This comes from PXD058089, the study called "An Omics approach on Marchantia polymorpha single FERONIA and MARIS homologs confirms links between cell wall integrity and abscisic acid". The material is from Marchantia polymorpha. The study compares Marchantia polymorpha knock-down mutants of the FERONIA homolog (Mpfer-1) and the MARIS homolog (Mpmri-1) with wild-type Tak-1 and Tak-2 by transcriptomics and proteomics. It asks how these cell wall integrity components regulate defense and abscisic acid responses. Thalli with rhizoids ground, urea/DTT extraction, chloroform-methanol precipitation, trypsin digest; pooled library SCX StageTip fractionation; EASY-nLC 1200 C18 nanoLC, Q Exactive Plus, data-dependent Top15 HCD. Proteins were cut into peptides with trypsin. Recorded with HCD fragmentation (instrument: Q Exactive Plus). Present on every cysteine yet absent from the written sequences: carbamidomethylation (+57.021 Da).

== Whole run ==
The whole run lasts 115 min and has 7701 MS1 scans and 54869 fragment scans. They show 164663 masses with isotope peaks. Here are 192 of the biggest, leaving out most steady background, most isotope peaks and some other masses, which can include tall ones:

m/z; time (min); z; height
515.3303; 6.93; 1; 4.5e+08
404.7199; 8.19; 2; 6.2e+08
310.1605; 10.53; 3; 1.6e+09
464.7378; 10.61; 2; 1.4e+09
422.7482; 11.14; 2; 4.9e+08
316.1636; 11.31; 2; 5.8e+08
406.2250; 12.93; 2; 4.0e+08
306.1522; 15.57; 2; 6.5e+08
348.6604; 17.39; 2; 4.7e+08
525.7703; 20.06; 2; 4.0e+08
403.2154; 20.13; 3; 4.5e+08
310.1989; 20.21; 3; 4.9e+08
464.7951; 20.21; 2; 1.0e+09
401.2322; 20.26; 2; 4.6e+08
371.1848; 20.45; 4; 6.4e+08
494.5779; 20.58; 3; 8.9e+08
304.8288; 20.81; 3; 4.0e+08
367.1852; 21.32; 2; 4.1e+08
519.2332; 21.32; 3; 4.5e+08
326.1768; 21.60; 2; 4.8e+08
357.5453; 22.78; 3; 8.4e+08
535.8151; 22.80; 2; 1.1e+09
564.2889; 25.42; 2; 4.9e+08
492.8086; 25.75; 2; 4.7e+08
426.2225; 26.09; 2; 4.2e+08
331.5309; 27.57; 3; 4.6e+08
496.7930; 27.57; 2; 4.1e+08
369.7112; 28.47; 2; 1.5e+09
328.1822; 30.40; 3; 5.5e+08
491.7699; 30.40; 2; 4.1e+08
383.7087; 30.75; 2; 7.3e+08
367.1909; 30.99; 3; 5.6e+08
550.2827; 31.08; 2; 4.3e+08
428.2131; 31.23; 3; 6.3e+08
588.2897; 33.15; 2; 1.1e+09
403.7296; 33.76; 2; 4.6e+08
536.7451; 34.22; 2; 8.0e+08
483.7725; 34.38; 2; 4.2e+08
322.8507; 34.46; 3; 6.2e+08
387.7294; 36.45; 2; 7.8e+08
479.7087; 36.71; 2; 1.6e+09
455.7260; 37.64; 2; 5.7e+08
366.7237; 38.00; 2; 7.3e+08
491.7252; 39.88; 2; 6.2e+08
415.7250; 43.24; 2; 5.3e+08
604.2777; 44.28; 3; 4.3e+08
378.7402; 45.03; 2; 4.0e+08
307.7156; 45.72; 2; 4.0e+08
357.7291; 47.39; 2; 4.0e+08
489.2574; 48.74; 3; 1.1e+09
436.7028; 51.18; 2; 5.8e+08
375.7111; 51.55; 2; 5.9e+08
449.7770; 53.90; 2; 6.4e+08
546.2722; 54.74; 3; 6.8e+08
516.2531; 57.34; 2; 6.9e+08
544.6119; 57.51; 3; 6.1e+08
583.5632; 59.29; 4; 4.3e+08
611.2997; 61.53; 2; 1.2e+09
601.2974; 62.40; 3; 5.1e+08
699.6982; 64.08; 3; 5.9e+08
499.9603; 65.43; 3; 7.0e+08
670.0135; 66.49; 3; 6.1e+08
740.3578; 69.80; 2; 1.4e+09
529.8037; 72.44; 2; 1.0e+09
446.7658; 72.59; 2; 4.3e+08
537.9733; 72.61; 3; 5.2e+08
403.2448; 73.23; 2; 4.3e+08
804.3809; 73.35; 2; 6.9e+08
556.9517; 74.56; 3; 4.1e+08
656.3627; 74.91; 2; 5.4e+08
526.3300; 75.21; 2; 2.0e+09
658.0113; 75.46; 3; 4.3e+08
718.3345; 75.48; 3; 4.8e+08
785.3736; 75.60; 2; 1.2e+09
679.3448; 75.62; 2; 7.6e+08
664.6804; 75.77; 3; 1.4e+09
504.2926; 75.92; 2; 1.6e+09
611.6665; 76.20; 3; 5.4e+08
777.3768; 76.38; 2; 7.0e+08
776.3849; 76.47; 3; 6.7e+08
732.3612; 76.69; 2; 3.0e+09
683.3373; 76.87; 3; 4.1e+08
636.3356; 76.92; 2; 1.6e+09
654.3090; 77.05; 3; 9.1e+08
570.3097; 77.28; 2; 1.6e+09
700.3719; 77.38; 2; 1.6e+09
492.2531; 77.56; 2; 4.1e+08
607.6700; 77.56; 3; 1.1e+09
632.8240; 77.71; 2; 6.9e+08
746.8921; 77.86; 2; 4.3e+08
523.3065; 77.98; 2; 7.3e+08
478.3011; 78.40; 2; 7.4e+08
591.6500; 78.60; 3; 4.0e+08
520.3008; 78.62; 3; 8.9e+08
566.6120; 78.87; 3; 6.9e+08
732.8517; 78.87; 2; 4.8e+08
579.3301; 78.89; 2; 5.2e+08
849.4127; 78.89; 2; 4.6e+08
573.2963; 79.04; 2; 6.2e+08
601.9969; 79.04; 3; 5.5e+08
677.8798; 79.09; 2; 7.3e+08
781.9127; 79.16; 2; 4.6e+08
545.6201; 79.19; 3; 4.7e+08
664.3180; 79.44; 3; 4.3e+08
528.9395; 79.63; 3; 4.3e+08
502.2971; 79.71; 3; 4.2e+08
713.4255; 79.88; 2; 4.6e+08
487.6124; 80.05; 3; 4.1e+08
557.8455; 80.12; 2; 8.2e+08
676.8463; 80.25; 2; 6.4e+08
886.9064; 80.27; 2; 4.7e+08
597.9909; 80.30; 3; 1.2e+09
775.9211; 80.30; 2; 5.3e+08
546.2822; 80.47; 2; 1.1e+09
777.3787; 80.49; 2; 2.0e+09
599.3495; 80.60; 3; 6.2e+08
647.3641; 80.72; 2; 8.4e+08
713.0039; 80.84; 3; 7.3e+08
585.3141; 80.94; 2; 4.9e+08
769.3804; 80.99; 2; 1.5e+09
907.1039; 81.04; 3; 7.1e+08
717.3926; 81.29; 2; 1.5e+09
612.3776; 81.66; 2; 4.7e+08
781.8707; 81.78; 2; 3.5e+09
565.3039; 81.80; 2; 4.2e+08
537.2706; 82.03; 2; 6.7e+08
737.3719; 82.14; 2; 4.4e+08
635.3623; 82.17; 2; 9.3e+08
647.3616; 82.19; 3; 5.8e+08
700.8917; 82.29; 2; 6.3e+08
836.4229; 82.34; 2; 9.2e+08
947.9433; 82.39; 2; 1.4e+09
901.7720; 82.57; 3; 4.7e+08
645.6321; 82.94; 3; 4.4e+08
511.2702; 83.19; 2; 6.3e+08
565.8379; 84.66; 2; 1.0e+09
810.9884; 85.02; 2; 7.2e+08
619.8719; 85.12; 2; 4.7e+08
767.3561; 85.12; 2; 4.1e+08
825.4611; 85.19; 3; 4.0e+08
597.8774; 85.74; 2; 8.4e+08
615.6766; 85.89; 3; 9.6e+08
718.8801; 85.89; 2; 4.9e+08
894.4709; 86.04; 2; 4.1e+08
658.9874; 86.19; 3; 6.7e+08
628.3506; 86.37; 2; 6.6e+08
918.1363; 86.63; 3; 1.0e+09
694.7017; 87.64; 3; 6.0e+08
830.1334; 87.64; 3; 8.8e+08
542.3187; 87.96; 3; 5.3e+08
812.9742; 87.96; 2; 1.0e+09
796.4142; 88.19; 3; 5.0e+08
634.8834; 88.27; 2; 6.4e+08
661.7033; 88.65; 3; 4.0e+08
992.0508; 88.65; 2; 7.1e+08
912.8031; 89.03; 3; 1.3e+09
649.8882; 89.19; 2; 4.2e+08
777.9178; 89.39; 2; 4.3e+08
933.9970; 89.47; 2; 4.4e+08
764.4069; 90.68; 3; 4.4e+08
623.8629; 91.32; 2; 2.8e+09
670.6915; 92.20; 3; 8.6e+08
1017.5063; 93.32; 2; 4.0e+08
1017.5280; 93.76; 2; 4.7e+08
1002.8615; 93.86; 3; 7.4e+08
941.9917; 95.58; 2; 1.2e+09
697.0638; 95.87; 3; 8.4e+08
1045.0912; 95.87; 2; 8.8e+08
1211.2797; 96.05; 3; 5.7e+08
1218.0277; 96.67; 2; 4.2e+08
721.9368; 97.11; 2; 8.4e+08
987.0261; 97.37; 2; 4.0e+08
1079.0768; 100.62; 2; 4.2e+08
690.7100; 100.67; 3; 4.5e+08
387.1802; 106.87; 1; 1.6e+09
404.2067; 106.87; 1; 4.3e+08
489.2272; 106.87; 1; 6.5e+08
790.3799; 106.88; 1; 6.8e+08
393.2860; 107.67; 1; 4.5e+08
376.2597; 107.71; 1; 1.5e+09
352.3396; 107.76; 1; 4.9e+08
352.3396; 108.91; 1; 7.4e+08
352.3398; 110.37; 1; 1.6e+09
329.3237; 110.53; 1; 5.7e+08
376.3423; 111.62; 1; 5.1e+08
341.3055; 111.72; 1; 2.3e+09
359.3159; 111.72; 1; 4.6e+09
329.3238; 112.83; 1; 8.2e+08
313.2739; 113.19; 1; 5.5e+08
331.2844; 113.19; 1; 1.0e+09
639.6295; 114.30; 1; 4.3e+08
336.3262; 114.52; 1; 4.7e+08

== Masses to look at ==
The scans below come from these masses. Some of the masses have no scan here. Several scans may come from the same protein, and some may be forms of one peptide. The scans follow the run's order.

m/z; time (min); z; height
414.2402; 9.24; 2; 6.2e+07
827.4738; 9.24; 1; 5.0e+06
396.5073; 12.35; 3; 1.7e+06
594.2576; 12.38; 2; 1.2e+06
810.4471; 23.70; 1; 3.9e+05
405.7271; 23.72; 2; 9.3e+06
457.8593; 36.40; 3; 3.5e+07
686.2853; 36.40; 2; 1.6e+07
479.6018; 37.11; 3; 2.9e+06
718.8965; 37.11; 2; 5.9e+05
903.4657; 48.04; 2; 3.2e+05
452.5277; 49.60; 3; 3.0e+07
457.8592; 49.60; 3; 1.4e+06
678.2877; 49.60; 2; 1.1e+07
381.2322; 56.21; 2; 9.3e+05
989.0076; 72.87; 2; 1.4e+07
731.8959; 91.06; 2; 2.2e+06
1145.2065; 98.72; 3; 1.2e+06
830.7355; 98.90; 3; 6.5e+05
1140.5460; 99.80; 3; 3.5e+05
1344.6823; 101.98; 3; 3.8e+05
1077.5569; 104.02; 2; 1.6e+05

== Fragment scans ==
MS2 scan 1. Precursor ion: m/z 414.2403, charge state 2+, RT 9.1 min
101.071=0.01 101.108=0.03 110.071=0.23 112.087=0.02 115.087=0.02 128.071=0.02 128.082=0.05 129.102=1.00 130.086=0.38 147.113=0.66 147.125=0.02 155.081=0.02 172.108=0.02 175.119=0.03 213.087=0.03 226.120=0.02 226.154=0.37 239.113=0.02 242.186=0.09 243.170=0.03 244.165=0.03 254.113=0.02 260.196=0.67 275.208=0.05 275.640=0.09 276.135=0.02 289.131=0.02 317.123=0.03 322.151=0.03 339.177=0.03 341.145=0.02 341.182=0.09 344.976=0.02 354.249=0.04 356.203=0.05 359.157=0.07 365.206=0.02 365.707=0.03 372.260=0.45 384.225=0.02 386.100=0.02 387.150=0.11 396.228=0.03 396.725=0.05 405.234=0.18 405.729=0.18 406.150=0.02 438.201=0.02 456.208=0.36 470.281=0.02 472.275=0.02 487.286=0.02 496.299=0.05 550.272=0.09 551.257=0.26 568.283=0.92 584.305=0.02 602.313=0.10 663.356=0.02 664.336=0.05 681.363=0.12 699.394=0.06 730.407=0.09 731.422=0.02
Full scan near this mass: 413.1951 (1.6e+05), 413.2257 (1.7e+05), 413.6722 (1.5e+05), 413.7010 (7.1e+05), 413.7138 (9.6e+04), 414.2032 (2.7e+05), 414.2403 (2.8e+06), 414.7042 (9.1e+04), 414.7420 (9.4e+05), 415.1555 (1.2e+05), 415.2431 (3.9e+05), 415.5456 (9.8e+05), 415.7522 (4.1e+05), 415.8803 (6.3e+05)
Annotated peaks: [(147.113, "y1 +K"), (260.196, "y2 +L"), (472.275, "y4 +PD"), (356.203, "b3 +QAR"), (568.283, "b5 +PD"), (681.363, "b6 +L"), (129.102, "y1-H2O"), (130.086, "y1-NH3"), (242.186, "y2-H2O"), (243.170, "y2-NH3"), (339.177, "b3-NH3"), (550.272, "b5-H2O"), (551.257, "b5-NH3"), (275.640, "b5-H2O++"), (276.135, "b5-NH3++"), (663.356, "b6-H2O"), (664.336, "b6-NH3"), (101.071, "a1"), (172.108, "a2"), (405.234, "p-H2O++"), (405.729, "p-NH3++"), (213.087, "internal-PD"), (101.108, "immonium K"), (112.087, "immonium R-NH3")]
Top candidate: QARPDLK
Probability correct: 90%
Protein: pyruvate, phosphate dikinase (AXG93_4273s1040, A0A176VEY9)

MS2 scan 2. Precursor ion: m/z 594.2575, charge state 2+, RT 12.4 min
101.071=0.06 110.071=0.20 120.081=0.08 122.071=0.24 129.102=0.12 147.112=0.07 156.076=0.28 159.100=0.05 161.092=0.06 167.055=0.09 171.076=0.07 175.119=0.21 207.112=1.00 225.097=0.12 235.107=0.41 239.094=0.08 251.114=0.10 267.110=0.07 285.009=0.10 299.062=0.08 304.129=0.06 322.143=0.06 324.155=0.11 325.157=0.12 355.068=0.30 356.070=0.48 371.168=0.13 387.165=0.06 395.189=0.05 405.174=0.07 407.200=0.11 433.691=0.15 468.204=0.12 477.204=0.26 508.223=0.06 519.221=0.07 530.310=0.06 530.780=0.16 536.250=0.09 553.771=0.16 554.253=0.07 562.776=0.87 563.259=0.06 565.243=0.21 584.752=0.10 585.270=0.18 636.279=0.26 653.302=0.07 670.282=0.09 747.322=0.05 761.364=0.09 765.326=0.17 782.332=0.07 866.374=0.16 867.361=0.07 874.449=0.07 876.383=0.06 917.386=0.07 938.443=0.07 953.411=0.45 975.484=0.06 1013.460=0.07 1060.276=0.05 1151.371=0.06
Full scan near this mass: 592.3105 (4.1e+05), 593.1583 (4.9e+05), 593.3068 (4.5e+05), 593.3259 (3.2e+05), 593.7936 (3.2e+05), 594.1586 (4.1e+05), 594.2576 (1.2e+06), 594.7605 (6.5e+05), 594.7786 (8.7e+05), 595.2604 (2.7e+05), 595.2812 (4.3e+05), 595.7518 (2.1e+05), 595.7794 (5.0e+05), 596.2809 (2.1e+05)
Annotated peaks: [(156.076, "y1 +H"), (371.168, "y3 +SQ"), (508.223, "y4 +H"), (565.243, "y5 +G"), (636.279, "y6 +A"), (765.326, "y7 +E"), (866.374, "y8 +T"), (433.691, "y8++"), (953.411, "y9 +S"), (477.204, "y9++"), (235.107, "b2 +SF"), (322.143, "b3 +S"), (267.110, "y2-NH3"), (747.322, "y7-H2O"), (468.204, "y9-H2O++"), (304.129, "b3-H2O"), (405.174, "b4-H2O"), (207.112, "a2"), (225.097, "internal-HS"), (101.071, "immonium Q"), (110.071, "immonium H"), (120.081, "immonium F")]
Top candidate: SFSTEAGHSQH
Probability correct: 99%
Protein: C2H2-type domain-containing protein (Mp_5g10240, A0AAF6BGV3)

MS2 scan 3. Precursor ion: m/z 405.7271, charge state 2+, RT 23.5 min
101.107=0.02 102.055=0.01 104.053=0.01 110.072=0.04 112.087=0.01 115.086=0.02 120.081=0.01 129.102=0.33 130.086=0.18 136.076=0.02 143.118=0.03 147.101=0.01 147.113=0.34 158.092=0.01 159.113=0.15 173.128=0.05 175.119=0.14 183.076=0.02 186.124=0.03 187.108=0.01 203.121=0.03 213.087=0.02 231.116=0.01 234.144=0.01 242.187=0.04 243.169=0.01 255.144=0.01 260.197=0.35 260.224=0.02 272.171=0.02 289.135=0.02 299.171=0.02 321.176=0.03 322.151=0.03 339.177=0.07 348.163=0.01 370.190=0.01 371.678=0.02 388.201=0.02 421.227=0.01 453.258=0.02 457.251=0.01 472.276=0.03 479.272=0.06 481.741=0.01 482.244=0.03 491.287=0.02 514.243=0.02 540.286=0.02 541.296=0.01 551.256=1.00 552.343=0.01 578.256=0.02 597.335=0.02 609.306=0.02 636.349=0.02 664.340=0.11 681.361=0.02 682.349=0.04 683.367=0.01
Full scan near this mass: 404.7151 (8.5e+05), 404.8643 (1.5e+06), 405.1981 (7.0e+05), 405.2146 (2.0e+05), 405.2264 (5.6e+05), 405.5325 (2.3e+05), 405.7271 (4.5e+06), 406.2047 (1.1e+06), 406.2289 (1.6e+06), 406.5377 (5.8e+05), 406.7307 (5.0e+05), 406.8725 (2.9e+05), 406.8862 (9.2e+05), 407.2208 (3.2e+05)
Against scan 1, this peptide measures about 17.03 Da lighter. Shared peaks include that scan's y1, y2 and y4. Shifted by that mass: that scan's b3 to 339.177, b5 to 551.256, b6 to 664.340.
Annotated peaks: [(147.113, "y1 +K"), (260.197, "y2 +L"), (472.276, "y4 +PD"), (183.076, "b2 +(pyro)-QA"), (339.177, "b3 +R"), (551.256, "b5 +PD"), (664.340, "b6 +L"), (129.102, "y1-H2O"), (130.086, "y1-NH3"), (242.187, "y2-H2O"), (243.169, "y2-NH3"), (322.151, "b3-NH3"), (636.349, "a6"), (213.087, "internal-PD"), (101.107, "immonium K"), (112.087, "immonium R-NH3")]
Top candidate: (pyro)-QARPDLK
Probability correct: 90%
Protein: pyruvate, phosphate dikinase (AXG93_4273s1040, A0A176VEY9)

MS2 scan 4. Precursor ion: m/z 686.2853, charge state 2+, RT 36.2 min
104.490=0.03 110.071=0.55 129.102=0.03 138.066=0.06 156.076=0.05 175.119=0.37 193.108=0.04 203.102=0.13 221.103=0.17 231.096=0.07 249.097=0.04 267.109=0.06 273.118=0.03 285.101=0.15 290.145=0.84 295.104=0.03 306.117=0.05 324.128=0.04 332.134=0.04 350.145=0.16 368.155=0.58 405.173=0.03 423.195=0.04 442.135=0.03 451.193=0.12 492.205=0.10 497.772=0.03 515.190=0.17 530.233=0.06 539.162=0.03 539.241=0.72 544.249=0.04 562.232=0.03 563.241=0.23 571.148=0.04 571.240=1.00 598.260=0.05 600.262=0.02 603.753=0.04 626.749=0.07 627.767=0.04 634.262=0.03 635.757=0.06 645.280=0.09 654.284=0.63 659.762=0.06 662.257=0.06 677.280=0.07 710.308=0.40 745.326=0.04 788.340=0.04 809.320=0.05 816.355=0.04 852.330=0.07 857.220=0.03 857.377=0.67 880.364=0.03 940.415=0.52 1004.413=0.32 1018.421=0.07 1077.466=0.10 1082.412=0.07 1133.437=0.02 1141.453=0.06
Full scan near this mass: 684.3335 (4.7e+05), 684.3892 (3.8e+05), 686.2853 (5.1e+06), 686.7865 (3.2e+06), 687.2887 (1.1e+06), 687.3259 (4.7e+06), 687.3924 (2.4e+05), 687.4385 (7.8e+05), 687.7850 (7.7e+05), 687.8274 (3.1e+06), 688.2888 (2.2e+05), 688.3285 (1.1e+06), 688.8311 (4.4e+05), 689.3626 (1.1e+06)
Annotated peaks: [(175.119, "y1 +R"), (290.145, "y2 +D"), (405.173, "y3 +D"), (492.205, "y4 +S"), (563.241, "y5 +A"), (710.308, "y6 +F"), (857.377, "y7 +F"), (1004.413, "y8 +M(ox)"), (571.240, "y9++ +H"), (635.757, "y10++ +E"), (231.096, "b2 +TE"), (368.155, "b3 +H"), (515.190, "b4 +M(ox)"), (662.257, "b5 +F"), (809.320, "b6 +F"), (880.364, "b7 +A"), (1082.412, "b9 +SD"), (273.118, "y2-NH3"), (940.415, "y8-CH4SO"), (1077.466, "y9-CH4SO"), (539.241, "y9-CH4SO++"), (562.232, "y9-H2O++"), (626.749, "y10-H2O++"), (350.145, "b3-H2O"), (451.193, "b4-CH4SO"), (598.260, "b5-CH4SO"), (745.326, "b6-CH4SO"), (1018.421, "b9-CH4SO"), (203.102, "a2"), (634.262, "a5"), (654.284, "p-CH4SO++"), (677.280, "p-H2O++"), (249.097, "internal-EH-H2O"), (267.109, "internal-EH"), (285.101, "internal-HM(ox)"), (110.071, "immonium H")]
Top candidate: TEHM(ox)FFASDDR
Probability correct: 99%
Protein: pyruvate, phosphate dikinase (AXG93_4273s1040, A0A176VEY9)

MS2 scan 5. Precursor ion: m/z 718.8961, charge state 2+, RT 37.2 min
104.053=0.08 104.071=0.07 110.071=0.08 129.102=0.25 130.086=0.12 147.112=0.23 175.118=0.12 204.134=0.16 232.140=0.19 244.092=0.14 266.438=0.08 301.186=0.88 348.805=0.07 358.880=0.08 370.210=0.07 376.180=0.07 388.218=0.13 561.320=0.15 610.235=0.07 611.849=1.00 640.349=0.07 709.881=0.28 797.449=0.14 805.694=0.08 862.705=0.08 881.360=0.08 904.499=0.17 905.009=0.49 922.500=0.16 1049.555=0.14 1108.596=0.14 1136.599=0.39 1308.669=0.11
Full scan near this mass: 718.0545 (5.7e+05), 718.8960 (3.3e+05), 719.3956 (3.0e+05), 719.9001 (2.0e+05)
Annotated peaks: [(147.112, "y1 +K"), (204.134, "y2 +G"), (301.186, "y3 +P"), (388.218, "y4 +S"), (797.449, "y9"), (561.320, "y12++ +PAR"), (611.849, "y13++ +T"), (1136.599, "b12"), (129.102, "y1-H2O"), (130.086, "y1-NH3"), (370.210, "y4-H2O"), (709.881, "p-H2O++")]
Top candidate: VDTPARPGLAASPGK
Probability correct: 99%
Protein: C2H2-type domain-containing protein (Mp_5g10240, A0AAF6BGV3)

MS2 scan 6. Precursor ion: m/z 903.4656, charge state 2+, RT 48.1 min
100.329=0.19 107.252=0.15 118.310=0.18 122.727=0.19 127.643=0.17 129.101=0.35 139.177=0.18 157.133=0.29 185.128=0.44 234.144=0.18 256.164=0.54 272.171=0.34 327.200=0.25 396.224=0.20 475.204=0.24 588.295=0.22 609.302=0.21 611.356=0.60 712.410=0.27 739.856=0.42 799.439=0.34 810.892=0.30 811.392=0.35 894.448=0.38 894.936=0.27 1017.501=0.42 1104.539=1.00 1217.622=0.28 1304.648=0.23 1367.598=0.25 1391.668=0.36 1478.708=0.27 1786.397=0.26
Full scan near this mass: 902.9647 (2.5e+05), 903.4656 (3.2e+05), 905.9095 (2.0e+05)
Annotated peaks: no assignments
Top candidate: no peptide assigned

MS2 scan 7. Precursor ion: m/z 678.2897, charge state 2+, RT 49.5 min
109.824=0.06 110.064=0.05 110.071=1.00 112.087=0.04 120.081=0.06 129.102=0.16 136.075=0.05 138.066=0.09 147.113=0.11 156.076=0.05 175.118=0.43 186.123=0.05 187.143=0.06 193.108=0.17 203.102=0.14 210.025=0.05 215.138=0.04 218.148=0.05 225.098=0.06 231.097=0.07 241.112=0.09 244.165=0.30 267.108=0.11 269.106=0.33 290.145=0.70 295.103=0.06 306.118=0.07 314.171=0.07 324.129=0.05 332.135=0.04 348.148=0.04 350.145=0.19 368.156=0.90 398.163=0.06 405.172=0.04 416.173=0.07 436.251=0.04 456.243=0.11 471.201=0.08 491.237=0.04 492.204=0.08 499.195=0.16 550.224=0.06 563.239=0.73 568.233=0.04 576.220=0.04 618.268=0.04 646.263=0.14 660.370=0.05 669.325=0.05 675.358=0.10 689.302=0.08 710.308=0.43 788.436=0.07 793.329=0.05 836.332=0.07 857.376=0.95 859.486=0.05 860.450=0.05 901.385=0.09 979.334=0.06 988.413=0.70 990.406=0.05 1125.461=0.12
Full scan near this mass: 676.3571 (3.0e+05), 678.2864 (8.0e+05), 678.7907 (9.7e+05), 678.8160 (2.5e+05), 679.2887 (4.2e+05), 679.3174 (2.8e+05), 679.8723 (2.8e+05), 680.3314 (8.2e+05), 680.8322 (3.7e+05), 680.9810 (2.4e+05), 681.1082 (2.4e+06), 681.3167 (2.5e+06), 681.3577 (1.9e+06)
Compared with scan 4, the neutral mass is about 15.99 Da lighter. Recurring here: scan 4's b3, y1, y2, y3, y4, y5, y6 and y7. Moved by the same mass: scan 4's b4 to 499.195, b5 to 646.263, b6 to 793.329, y8 to 988.413.
Annotated peaks: [(175.118, "y1 +R"), (290.145, "y2 +D"), (405.172, "y3 +D"), (492.204, "y4 +S"), (563.239, "y5 +A"), (710.308, "y6 +F"), (857.376, "y7 +F"), (988.413, "y8 +M"), (231.097, "b2 +TE"), (368.156, "b3 +H"), (499.195, "b4 +M"), (646.263, "b5 +F"), (793.329, "b6 +F"), (350.145, "b3-H2O"), (203.102, "a2"), (471.201, "a4"), (618.268, "a5"), (241.112, "internal-HM-CO"), (267.108, "internal-EH"), (269.106, "internal-HM"), (416.173, "internal-HMF"), (110.071, "immonium H"), (112.087, "immonium R-NH3"), (120.081, "immonium F")]
Top candidate: TEHMFFASDDR
Probability correct: 99%
Protein: pyruvate, phosphate dikinase (AXG93_4273s1040, A0A176VEY9)

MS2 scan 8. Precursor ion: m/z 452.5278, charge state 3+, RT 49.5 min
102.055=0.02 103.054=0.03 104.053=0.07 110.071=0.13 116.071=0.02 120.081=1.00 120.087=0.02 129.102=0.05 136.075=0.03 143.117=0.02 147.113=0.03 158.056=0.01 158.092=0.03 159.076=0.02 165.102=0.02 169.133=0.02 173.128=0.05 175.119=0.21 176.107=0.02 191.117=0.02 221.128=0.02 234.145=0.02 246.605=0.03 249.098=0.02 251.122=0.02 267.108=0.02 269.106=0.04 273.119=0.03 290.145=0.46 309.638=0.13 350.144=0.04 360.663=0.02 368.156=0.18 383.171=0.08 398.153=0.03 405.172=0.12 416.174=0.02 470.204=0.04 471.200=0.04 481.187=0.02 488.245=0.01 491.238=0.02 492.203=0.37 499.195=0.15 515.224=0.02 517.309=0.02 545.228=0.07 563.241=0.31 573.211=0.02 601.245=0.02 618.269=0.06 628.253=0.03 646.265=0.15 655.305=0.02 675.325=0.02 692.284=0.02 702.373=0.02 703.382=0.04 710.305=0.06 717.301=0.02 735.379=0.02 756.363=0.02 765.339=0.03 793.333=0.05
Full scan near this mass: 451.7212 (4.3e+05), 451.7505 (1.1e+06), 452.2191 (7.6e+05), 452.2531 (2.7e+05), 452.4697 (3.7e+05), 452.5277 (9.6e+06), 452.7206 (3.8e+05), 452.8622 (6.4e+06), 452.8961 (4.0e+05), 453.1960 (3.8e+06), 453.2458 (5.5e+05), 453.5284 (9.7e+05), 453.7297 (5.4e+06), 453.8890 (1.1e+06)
Same neutral mass as scan 7, at another charge and at about the same time. Recurring here: scan 7's b5, b6, y1, y2, y3, y4, y5 and y6.
Annotated peaks: [(175.119, "y1 +R"), (290.145, "y2 +D"), (405.172, "y3 +D"), (492.203, "y4 +S"), (246.605, "y4++"), (563.241, "y5 +A"), (710.305, "y6 +F"), (368.156, "b3 +TEH"), (499.195, "b4 +M"), (646.265, "b5 +F"), (793.333, "b6 +F"), (158.092, "y1-NH3"), (273.119, "y2-NH3"), (545.228, "y5-H2O"), (350.144, "b3-H2O"), (481.187, "b4-H2O"), (628.253, "b5-H2O"), (471.200, "a4"), (618.269, "a5"), (765.339, "a6"), (159.076, "internal-AS"), (249.098, "internal-EH-H2O"), (267.108, "internal-EH"), (269.106, "internal-HM"), (416.174, "internal-HMF"), (102.055, "immonium E"), (104.053, "immonium M"), (110.071, "immonium H"), (120.081, "immonium F")]
Top candidate: TEHMFFASDDR
Probability correct: 99%
Protein: pyruvate, phosphate dikinase (AXG93_4273s1040, A0A176VEY9)

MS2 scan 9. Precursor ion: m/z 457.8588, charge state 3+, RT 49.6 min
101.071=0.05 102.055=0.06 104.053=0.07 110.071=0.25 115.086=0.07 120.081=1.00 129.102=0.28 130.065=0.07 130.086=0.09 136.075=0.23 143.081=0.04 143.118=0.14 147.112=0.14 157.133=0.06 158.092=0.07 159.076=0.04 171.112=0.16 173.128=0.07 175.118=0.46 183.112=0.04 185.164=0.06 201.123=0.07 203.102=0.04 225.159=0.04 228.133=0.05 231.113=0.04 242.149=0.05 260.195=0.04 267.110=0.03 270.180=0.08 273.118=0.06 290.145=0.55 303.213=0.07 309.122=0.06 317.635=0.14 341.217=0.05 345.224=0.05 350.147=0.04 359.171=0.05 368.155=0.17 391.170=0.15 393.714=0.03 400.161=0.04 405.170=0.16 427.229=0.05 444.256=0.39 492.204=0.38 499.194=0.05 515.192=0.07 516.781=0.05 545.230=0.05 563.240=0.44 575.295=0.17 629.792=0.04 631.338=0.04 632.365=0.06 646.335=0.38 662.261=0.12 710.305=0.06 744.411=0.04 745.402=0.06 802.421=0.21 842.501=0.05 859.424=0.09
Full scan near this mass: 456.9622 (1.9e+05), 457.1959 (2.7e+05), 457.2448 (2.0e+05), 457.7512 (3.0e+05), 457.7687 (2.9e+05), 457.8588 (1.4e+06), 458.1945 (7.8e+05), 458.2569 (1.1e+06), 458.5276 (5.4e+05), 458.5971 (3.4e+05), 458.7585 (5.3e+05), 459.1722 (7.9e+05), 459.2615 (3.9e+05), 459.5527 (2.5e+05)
Same neutral mass as scan 4, in a different charge state, but 13 min later. Shared peaks include scan 4's b4, b5, y1, y2, y3, y4, y5 and y6.
Annotated peaks: [(175.118, "y1 +R"), (290.145, "y2 +D"), (405.170, "y3 +D"), (492.204, "y4 +S"), (563.240, "y5 +A"), (710.305, "y6 +F"), (368.155, "b3 +TEH"), (515.192, "b4 +M(ox)"), (662.261, "b5 +F"), (158.092, "y1-NH3"), (273.118, "y2-NH3"), (545.230, "y5-H2O"), (350.147, "b3-H2O"), (203.102, "a2"), (159.076, "internal-AS"), (267.110, "internal-EH"), (102.055, "immonium E"), (104.053, "immonium M"), (110.071, "immonium H"), (120.081, "immonium F")]
Top candidate: TEHM(ox)FFASDDR
Probability correct: 99%
Protein: pyruvate, phosphate dikinase (AXG93_4273s1040, A0A176VEY9)

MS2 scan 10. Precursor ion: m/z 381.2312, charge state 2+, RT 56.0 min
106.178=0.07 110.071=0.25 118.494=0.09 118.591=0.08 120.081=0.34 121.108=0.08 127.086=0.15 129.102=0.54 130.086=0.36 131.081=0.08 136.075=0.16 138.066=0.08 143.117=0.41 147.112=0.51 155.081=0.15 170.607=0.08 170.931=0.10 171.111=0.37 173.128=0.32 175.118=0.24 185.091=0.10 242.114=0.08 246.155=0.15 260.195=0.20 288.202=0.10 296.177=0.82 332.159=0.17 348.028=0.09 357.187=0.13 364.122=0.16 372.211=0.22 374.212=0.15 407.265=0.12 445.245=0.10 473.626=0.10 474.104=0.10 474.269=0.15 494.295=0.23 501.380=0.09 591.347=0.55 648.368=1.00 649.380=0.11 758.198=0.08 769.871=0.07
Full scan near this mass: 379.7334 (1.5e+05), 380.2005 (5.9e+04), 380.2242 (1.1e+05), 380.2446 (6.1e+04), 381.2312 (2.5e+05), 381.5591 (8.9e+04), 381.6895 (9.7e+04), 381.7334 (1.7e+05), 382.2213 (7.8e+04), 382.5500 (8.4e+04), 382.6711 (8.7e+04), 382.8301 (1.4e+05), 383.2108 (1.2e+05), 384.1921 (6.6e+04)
Annotated peaks: [(147.112, "y1 +K"), (260.195, "y2 +I"), (407.265, "y3 +F"), (494.295, "y4 +S"), (591.347, "y5 +P"), (296.177, "y5++"), (648.368, "y6 +G"), (171.111, "b2 +LG"), (129.102, "y1-H2O"), (130.086, "y1-NH3"), (143.117, "a2"), (127.086, "internal-GP-CO"), (155.081, "internal-GP"), (185.091, "internal-PS"), (242.114, "internal-GPS"), (332.159, "internal-PSF"), (445.245, "internal-PSFI"), (120.081, "immonium F")]
Top candidate: LGPSFIK
Probability correct: 99%
Protein: Protein kinase domain-containing protein (AXG93_2145s1330, A0A176VYG1)

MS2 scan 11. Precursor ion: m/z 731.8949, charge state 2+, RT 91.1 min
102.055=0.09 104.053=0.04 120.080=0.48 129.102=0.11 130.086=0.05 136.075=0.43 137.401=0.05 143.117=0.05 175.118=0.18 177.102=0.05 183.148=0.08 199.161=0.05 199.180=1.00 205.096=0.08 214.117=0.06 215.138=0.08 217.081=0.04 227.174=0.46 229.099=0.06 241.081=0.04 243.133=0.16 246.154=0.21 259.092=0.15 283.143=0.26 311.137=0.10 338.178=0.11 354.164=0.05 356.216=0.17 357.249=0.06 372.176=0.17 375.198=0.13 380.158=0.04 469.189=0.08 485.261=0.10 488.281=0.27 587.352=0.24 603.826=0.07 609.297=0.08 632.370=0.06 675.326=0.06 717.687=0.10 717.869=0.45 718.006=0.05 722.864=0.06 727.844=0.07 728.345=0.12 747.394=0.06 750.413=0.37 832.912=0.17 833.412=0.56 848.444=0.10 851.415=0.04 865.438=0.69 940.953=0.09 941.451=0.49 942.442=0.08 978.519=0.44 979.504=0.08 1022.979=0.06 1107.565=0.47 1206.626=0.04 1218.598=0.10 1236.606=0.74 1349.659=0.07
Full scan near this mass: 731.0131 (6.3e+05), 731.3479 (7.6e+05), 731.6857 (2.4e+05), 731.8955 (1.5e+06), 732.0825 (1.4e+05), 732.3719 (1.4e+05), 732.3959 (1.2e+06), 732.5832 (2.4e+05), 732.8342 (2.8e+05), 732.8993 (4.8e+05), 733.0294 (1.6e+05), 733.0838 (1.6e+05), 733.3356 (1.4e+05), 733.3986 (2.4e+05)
Annotated peaks: [(175.118, "y1 +R"), (246.154, "y2 +A"), (375.198, "y3 +E"), (488.281, "y4 +L"), (587.352, "y5 +V"), (750.413, "y6 +Y"), (865.438, "y7 +D"), (978.519, "y8 +L"), (1107.565, "y9 +E"), (1236.606, "y10 +E"), (227.174, "b2 +LL"), (356.216, "b3 +E"), (485.261, "b4 +E"), (1218.598, "y10-H2O"), (199.180, "a2"), (215.138, "internal-LE-CO"), (241.081, "internal-EE-H2O"), (243.133, "internal-LE"), (259.092, "internal-EE"), (354.164, "internal-LEE-H2O"), (372.176, "internal-LEE"), (102.055, "immonium E"), (136.075, "immonium Y")]
Top candidate: LLEELDYVLEAR
Probability correct: 99%
Protein: Protein kinase domain-containing protein (AXG93_2145s1330, A0A176VYG1)

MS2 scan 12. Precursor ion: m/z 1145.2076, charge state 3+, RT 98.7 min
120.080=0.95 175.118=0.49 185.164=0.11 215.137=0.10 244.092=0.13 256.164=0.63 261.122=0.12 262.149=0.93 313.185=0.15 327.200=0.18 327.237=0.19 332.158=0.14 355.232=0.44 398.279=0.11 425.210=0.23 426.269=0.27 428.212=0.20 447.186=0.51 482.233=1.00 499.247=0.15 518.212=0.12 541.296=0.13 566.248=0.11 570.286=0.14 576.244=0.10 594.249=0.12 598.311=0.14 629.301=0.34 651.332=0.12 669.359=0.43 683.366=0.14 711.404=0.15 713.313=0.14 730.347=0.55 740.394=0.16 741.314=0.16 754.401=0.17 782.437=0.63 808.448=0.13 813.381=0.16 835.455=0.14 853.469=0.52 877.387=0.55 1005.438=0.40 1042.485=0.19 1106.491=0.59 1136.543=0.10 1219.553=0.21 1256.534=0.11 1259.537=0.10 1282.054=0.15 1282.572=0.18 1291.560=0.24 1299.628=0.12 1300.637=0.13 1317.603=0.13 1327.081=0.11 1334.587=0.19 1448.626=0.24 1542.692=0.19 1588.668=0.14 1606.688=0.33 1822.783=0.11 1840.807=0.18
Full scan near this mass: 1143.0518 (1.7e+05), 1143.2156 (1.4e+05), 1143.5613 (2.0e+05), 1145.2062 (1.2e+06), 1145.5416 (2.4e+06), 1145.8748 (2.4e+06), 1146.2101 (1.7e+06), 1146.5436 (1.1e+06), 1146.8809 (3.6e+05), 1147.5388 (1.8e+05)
Annotated peaks: [(175.118, "y1 +R"), (262.149, "y2 +S"), (425.210, "y3 +Y"), (482.233, "y4 +G"), (629.301, "y5 +F"), (730.347, "y6 +T"), (877.387, "y7 +M(ox)"), (1005.438, "y8 +Q"), (1106.491, "y9 +T"), (1334.587, "y11 +DL"), (1448.626, "y12 +N"), (1840.807, "y16"), (256.164, "b3 +AAL"), (355.232, "b4 +V"), (426.269, "b5 +A"), (541.296, "b6 +D"), (669.359, "b7 +Q"), (782.437, "b8 +I"), (853.469, "b9 +A"), (713.313, "y6-NH3"), (813.381, "y7-CH4SO"), (1042.485, "y9-CH4SO"), (1822.783, "y16-H2O"), (1282.054, "y22-H2O++"), (835.455, "b9-H2O"), (327.237, "a4"), (215.137, "internal-LT"), (244.092, "internal-DQ"), (261.122, "internal-PY"), (313.185, "internal-QIA"), (332.158, "internal-APY"), (428.212, "internal-ADQI"), (447.186, "internal-PYAD"), (594.249, "internal-PYADF"), (120.080, "immonium F")]
Top candidate: AALVADQIAPYADFFSFGTNDLTQM(ox)TFGYSR
Probability correct: 99%
Protein: pyruvate, phosphate dikinase (AXG93_4273s1040, A0A176VEY9)

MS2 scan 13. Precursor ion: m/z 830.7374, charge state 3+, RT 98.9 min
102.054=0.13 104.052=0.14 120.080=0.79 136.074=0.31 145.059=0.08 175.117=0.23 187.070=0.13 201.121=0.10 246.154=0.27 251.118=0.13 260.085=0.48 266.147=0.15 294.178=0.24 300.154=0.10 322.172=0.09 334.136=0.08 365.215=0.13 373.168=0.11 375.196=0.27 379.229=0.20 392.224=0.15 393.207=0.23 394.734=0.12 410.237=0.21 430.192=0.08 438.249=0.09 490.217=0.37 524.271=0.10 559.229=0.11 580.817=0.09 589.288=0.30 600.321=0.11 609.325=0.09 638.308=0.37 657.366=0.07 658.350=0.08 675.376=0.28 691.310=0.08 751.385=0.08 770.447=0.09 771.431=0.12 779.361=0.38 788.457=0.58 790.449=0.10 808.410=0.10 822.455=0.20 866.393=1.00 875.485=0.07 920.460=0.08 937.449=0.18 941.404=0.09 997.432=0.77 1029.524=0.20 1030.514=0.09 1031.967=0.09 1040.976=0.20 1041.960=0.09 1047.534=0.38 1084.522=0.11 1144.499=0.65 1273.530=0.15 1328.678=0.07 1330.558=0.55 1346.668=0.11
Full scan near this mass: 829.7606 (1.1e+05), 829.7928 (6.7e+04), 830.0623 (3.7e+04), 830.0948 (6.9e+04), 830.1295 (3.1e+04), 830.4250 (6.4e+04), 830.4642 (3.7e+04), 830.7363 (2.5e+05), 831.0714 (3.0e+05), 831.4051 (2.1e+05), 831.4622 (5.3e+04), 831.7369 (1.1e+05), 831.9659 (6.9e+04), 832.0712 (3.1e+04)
Annotated peaks: [(175.117, "y1 +R"), (246.154, "y2 +A"), (375.196, "y3 +E"), (490.217, "y4 +D"), (589.288, "y5 +V"), (779.361, "y6 +W(kyn)"), (866.393, "y7 +S"), (997.432, "y8 +M"), (1144.499, "y9 +F"), (1273.530, "y10 +E"), (1330.558, "y11 +G"), (1040.976, "y19++"), (410.237, "b4"), (675.376, "b7 +PPA"), (788.457, "b8 +I"), (875.485, "b9 +S"), (1047.534, "b11 +GD"), (1031.967, "y19-H2O++"), (322.172, "b3-NH3"), (392.224, "b4-H2O"), (393.207, "b4-NH3"), (657.366, "b7-H2O"), (658.350, "b7-NH3"), (770.447, "b8-H2O"), (771.431, "b8-NH3"), (1029.524, "b11-H2O"), (1030.514, "b11-NH3"), (1328.678, "b14-H2O"), (145.059, "internal-SG"), (187.070, "internal-GE"), (201.121, "internal-IS"), (260.085, "internal-SGD"), (266.147, "internal-APP"), (300.154, "internal-LGE"), (334.136, "internal-GEF"), (373.168, "internal-ISGD"), (379.229, "internal-PLAP"), (102.054, "immonium E"), (104.052, "immonium M"), (120.080, "immonium F")]
Top candidate: QPLAPPAISGDLGEFMSW(kyn)VDEAR
Probability correct: 90%
Protein: pyruvate, phosphate dikinase (AXG93_4273s1040, A0A176VEY9)

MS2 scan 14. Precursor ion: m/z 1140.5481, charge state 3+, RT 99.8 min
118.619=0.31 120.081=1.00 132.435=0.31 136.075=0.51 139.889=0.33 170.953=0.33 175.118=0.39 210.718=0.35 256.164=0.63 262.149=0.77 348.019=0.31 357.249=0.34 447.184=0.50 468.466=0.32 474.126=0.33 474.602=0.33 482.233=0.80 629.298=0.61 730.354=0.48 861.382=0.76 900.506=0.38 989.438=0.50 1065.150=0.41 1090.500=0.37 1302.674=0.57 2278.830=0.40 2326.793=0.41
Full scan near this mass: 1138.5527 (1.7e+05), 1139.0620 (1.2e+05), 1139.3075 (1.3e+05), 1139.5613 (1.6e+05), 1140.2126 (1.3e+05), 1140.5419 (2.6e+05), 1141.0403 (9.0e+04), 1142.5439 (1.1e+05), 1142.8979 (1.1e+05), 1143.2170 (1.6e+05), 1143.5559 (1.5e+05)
Annotated peaks: [(175.118, "y1 +R"), (262.149, "y2 +S"), (482.233, "y4 +GY"), (629.298, "y5 +F"), (730.354, "y6 +T"), (861.382, "y7 +M"), (989.438, "y8 +Q"), (1090.500, "y9 +T"), (256.164, "b3 +AAL"), (447.184, "internal-PYAD"), (120.081, "immonium F"), (136.075, "immonium Y")]
Top candidate: AALVADQIAPYADFFSFGTNDLTQMTFGYSR picked at isotope +2
Probability correct: 85%
Not ruled out: something else, probability 15%
Protein: pyruvate, phosphate dikinase (AXG93_4273s1040, A0A176VEY9)

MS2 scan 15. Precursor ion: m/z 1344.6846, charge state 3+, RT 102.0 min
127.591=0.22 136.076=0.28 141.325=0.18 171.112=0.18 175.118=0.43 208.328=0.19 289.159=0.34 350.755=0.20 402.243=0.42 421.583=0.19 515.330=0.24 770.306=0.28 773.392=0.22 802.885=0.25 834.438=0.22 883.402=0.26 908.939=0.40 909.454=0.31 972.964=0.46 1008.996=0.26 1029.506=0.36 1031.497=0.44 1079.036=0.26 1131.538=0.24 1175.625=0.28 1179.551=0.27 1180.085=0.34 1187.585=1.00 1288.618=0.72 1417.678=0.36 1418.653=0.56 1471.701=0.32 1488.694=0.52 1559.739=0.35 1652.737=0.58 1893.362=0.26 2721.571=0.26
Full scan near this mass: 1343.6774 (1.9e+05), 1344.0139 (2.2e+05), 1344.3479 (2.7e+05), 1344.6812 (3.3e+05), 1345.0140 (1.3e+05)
Annotated peaks: [(175.118, "y1 +R"), (289.159, "y2 +N"), (402.243, "y3 +L"), (515.330, "y4 +I"), (1031.497, "y8"), (1187.585, "y10 +GV"), (1288.618, "y11 +T"), (1417.678, "y12 +E"), (1488.694, "y13 +A"), (1559.739, "y14 +A"), (1175.625, "b10"), (972.964, "b17++"), (1029.506, "b18++ +I"), (1079.036, "b19++ +V"), (1471.701, "y13-NH3"), (1418.653, "y26-H2O++"), (171.112, "internal-VA")]
Top candidate: LLDPPLHEFLPEGDIEEIVAELAAETGVEEEEILNR picked at isotope +3
Probability correct: 90%
Protein: pyruvate, phosphate dikinase (AXG93_4273s1040, A0A176VEY9)

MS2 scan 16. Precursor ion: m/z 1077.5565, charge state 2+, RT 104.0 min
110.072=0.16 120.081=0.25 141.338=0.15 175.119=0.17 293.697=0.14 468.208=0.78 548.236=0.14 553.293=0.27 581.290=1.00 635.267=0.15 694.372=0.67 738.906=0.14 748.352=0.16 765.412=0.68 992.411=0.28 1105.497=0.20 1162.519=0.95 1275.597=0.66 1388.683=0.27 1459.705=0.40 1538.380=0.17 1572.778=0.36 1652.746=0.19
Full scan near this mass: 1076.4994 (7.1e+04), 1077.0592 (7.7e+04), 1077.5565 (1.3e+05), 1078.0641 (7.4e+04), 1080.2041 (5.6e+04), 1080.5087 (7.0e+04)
Annotated peaks: no assignments
Top candidate: no confident match

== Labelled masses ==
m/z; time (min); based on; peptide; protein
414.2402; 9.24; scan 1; QARPDLK; pyruvate, phosphate dikinase (A0A176VEY9)
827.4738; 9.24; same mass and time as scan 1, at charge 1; QARPDLK; pyruvate, phosphate dikinase (A0A176VEY9)
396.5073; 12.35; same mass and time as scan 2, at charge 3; SFSTEAGHSQH; C2H2-type domain-containing protein (A0AAF6BGV3)
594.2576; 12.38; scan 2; SFSTEAGHSQH; C2H2-type domain-containing protein (A0AAF6BGV3)
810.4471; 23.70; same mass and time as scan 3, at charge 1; (pyro)-QARPDLK; pyruvate, phosphate dikinase (A0A176VEY9)
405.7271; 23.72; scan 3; (pyro)-QARPDLK; pyruvate, phosphate dikinase (A0A176VEY9)
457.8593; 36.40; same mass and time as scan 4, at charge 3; TEHM(ox)FFASDDR; pyruvate, phosphate dikinase (A0A176VEY9)
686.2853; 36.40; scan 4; TEHM(ox)FFASDDR; pyruvate, phosphate dikinase (A0A176VEY9)
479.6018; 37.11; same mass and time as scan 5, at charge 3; VDTPARPGLAASPGK; C2H2-type domain-containing protein (A0AAF6BGV3)
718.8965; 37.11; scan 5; VDTPARPGLAASPGK; C2H2-type domain-containing protein (A0AAF6BGV3)
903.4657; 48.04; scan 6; not assigned; -
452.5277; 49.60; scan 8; TEHMFFASDDR; pyruvate, phosphate dikinase (A0A176VEY9)
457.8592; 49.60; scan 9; TEHM(ox)FFASDDR; pyruvate, phosphate dikinase (A0A176VEY9)
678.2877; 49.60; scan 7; TEHMFFASDDR; pyruvate, phosphate dikinase (A0A176VEY9)
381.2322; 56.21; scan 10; LGPSFIK; Protein kinase domain-containing protein (A0A176VYG1)
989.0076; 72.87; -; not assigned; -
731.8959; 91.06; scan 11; LLEELDYVLEAR; Protein kinase domain-containing protein (A0A176VYG1)
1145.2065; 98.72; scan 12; AALVADQIAPYADFFSFGTNDLTQM(ox)TFGYSR; pyruvate, phosphate dikinase (A0A176VEY9)
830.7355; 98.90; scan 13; QPLAPPAISGDLGEFMSW(kyn)VDEAR; pyruvate, phosphate dikinase (A0A176VEY9)
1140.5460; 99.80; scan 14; AALVADQIAPYADFFSFGTNDLTQMTFGYSR picked at isotope +2; pyruvate, phosphate dikinase (A0A176VEY9)
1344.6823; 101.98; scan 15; LLDPPLHEFLPEGDIEEIVAELAAETGVEEEEILNR picked at isotope +3; pyruvate, phosphate dikinase (A0A176VEY9)
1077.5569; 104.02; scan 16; not assigned; -

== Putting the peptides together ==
- Scans 1, 3, 4, 7, 8, 9, 12, 13, 14 and 15: 5 peptides of pyruvate, phosphate dikinase (AXG93_4273s1040, A0A176VEY9). These scans cover residues 726-748, 778-788, 835-870, 967-997 and 1039-1045 of its 1090 residues.
- Scans 2 and 5: 2 peptides of C2H2-type domain-containing protein (Mp_5g10240, A0AAF6BGV3). These scans cover residues 261-275 and 361-371 of its 381 residues.
- Scans 10 and 11: 2 peptides of Protein kinase domain-containing protein (AXG93_2145s1330, A0A176VYG1). These scans cover residues 174-180 and 309-320 of its 716 residues.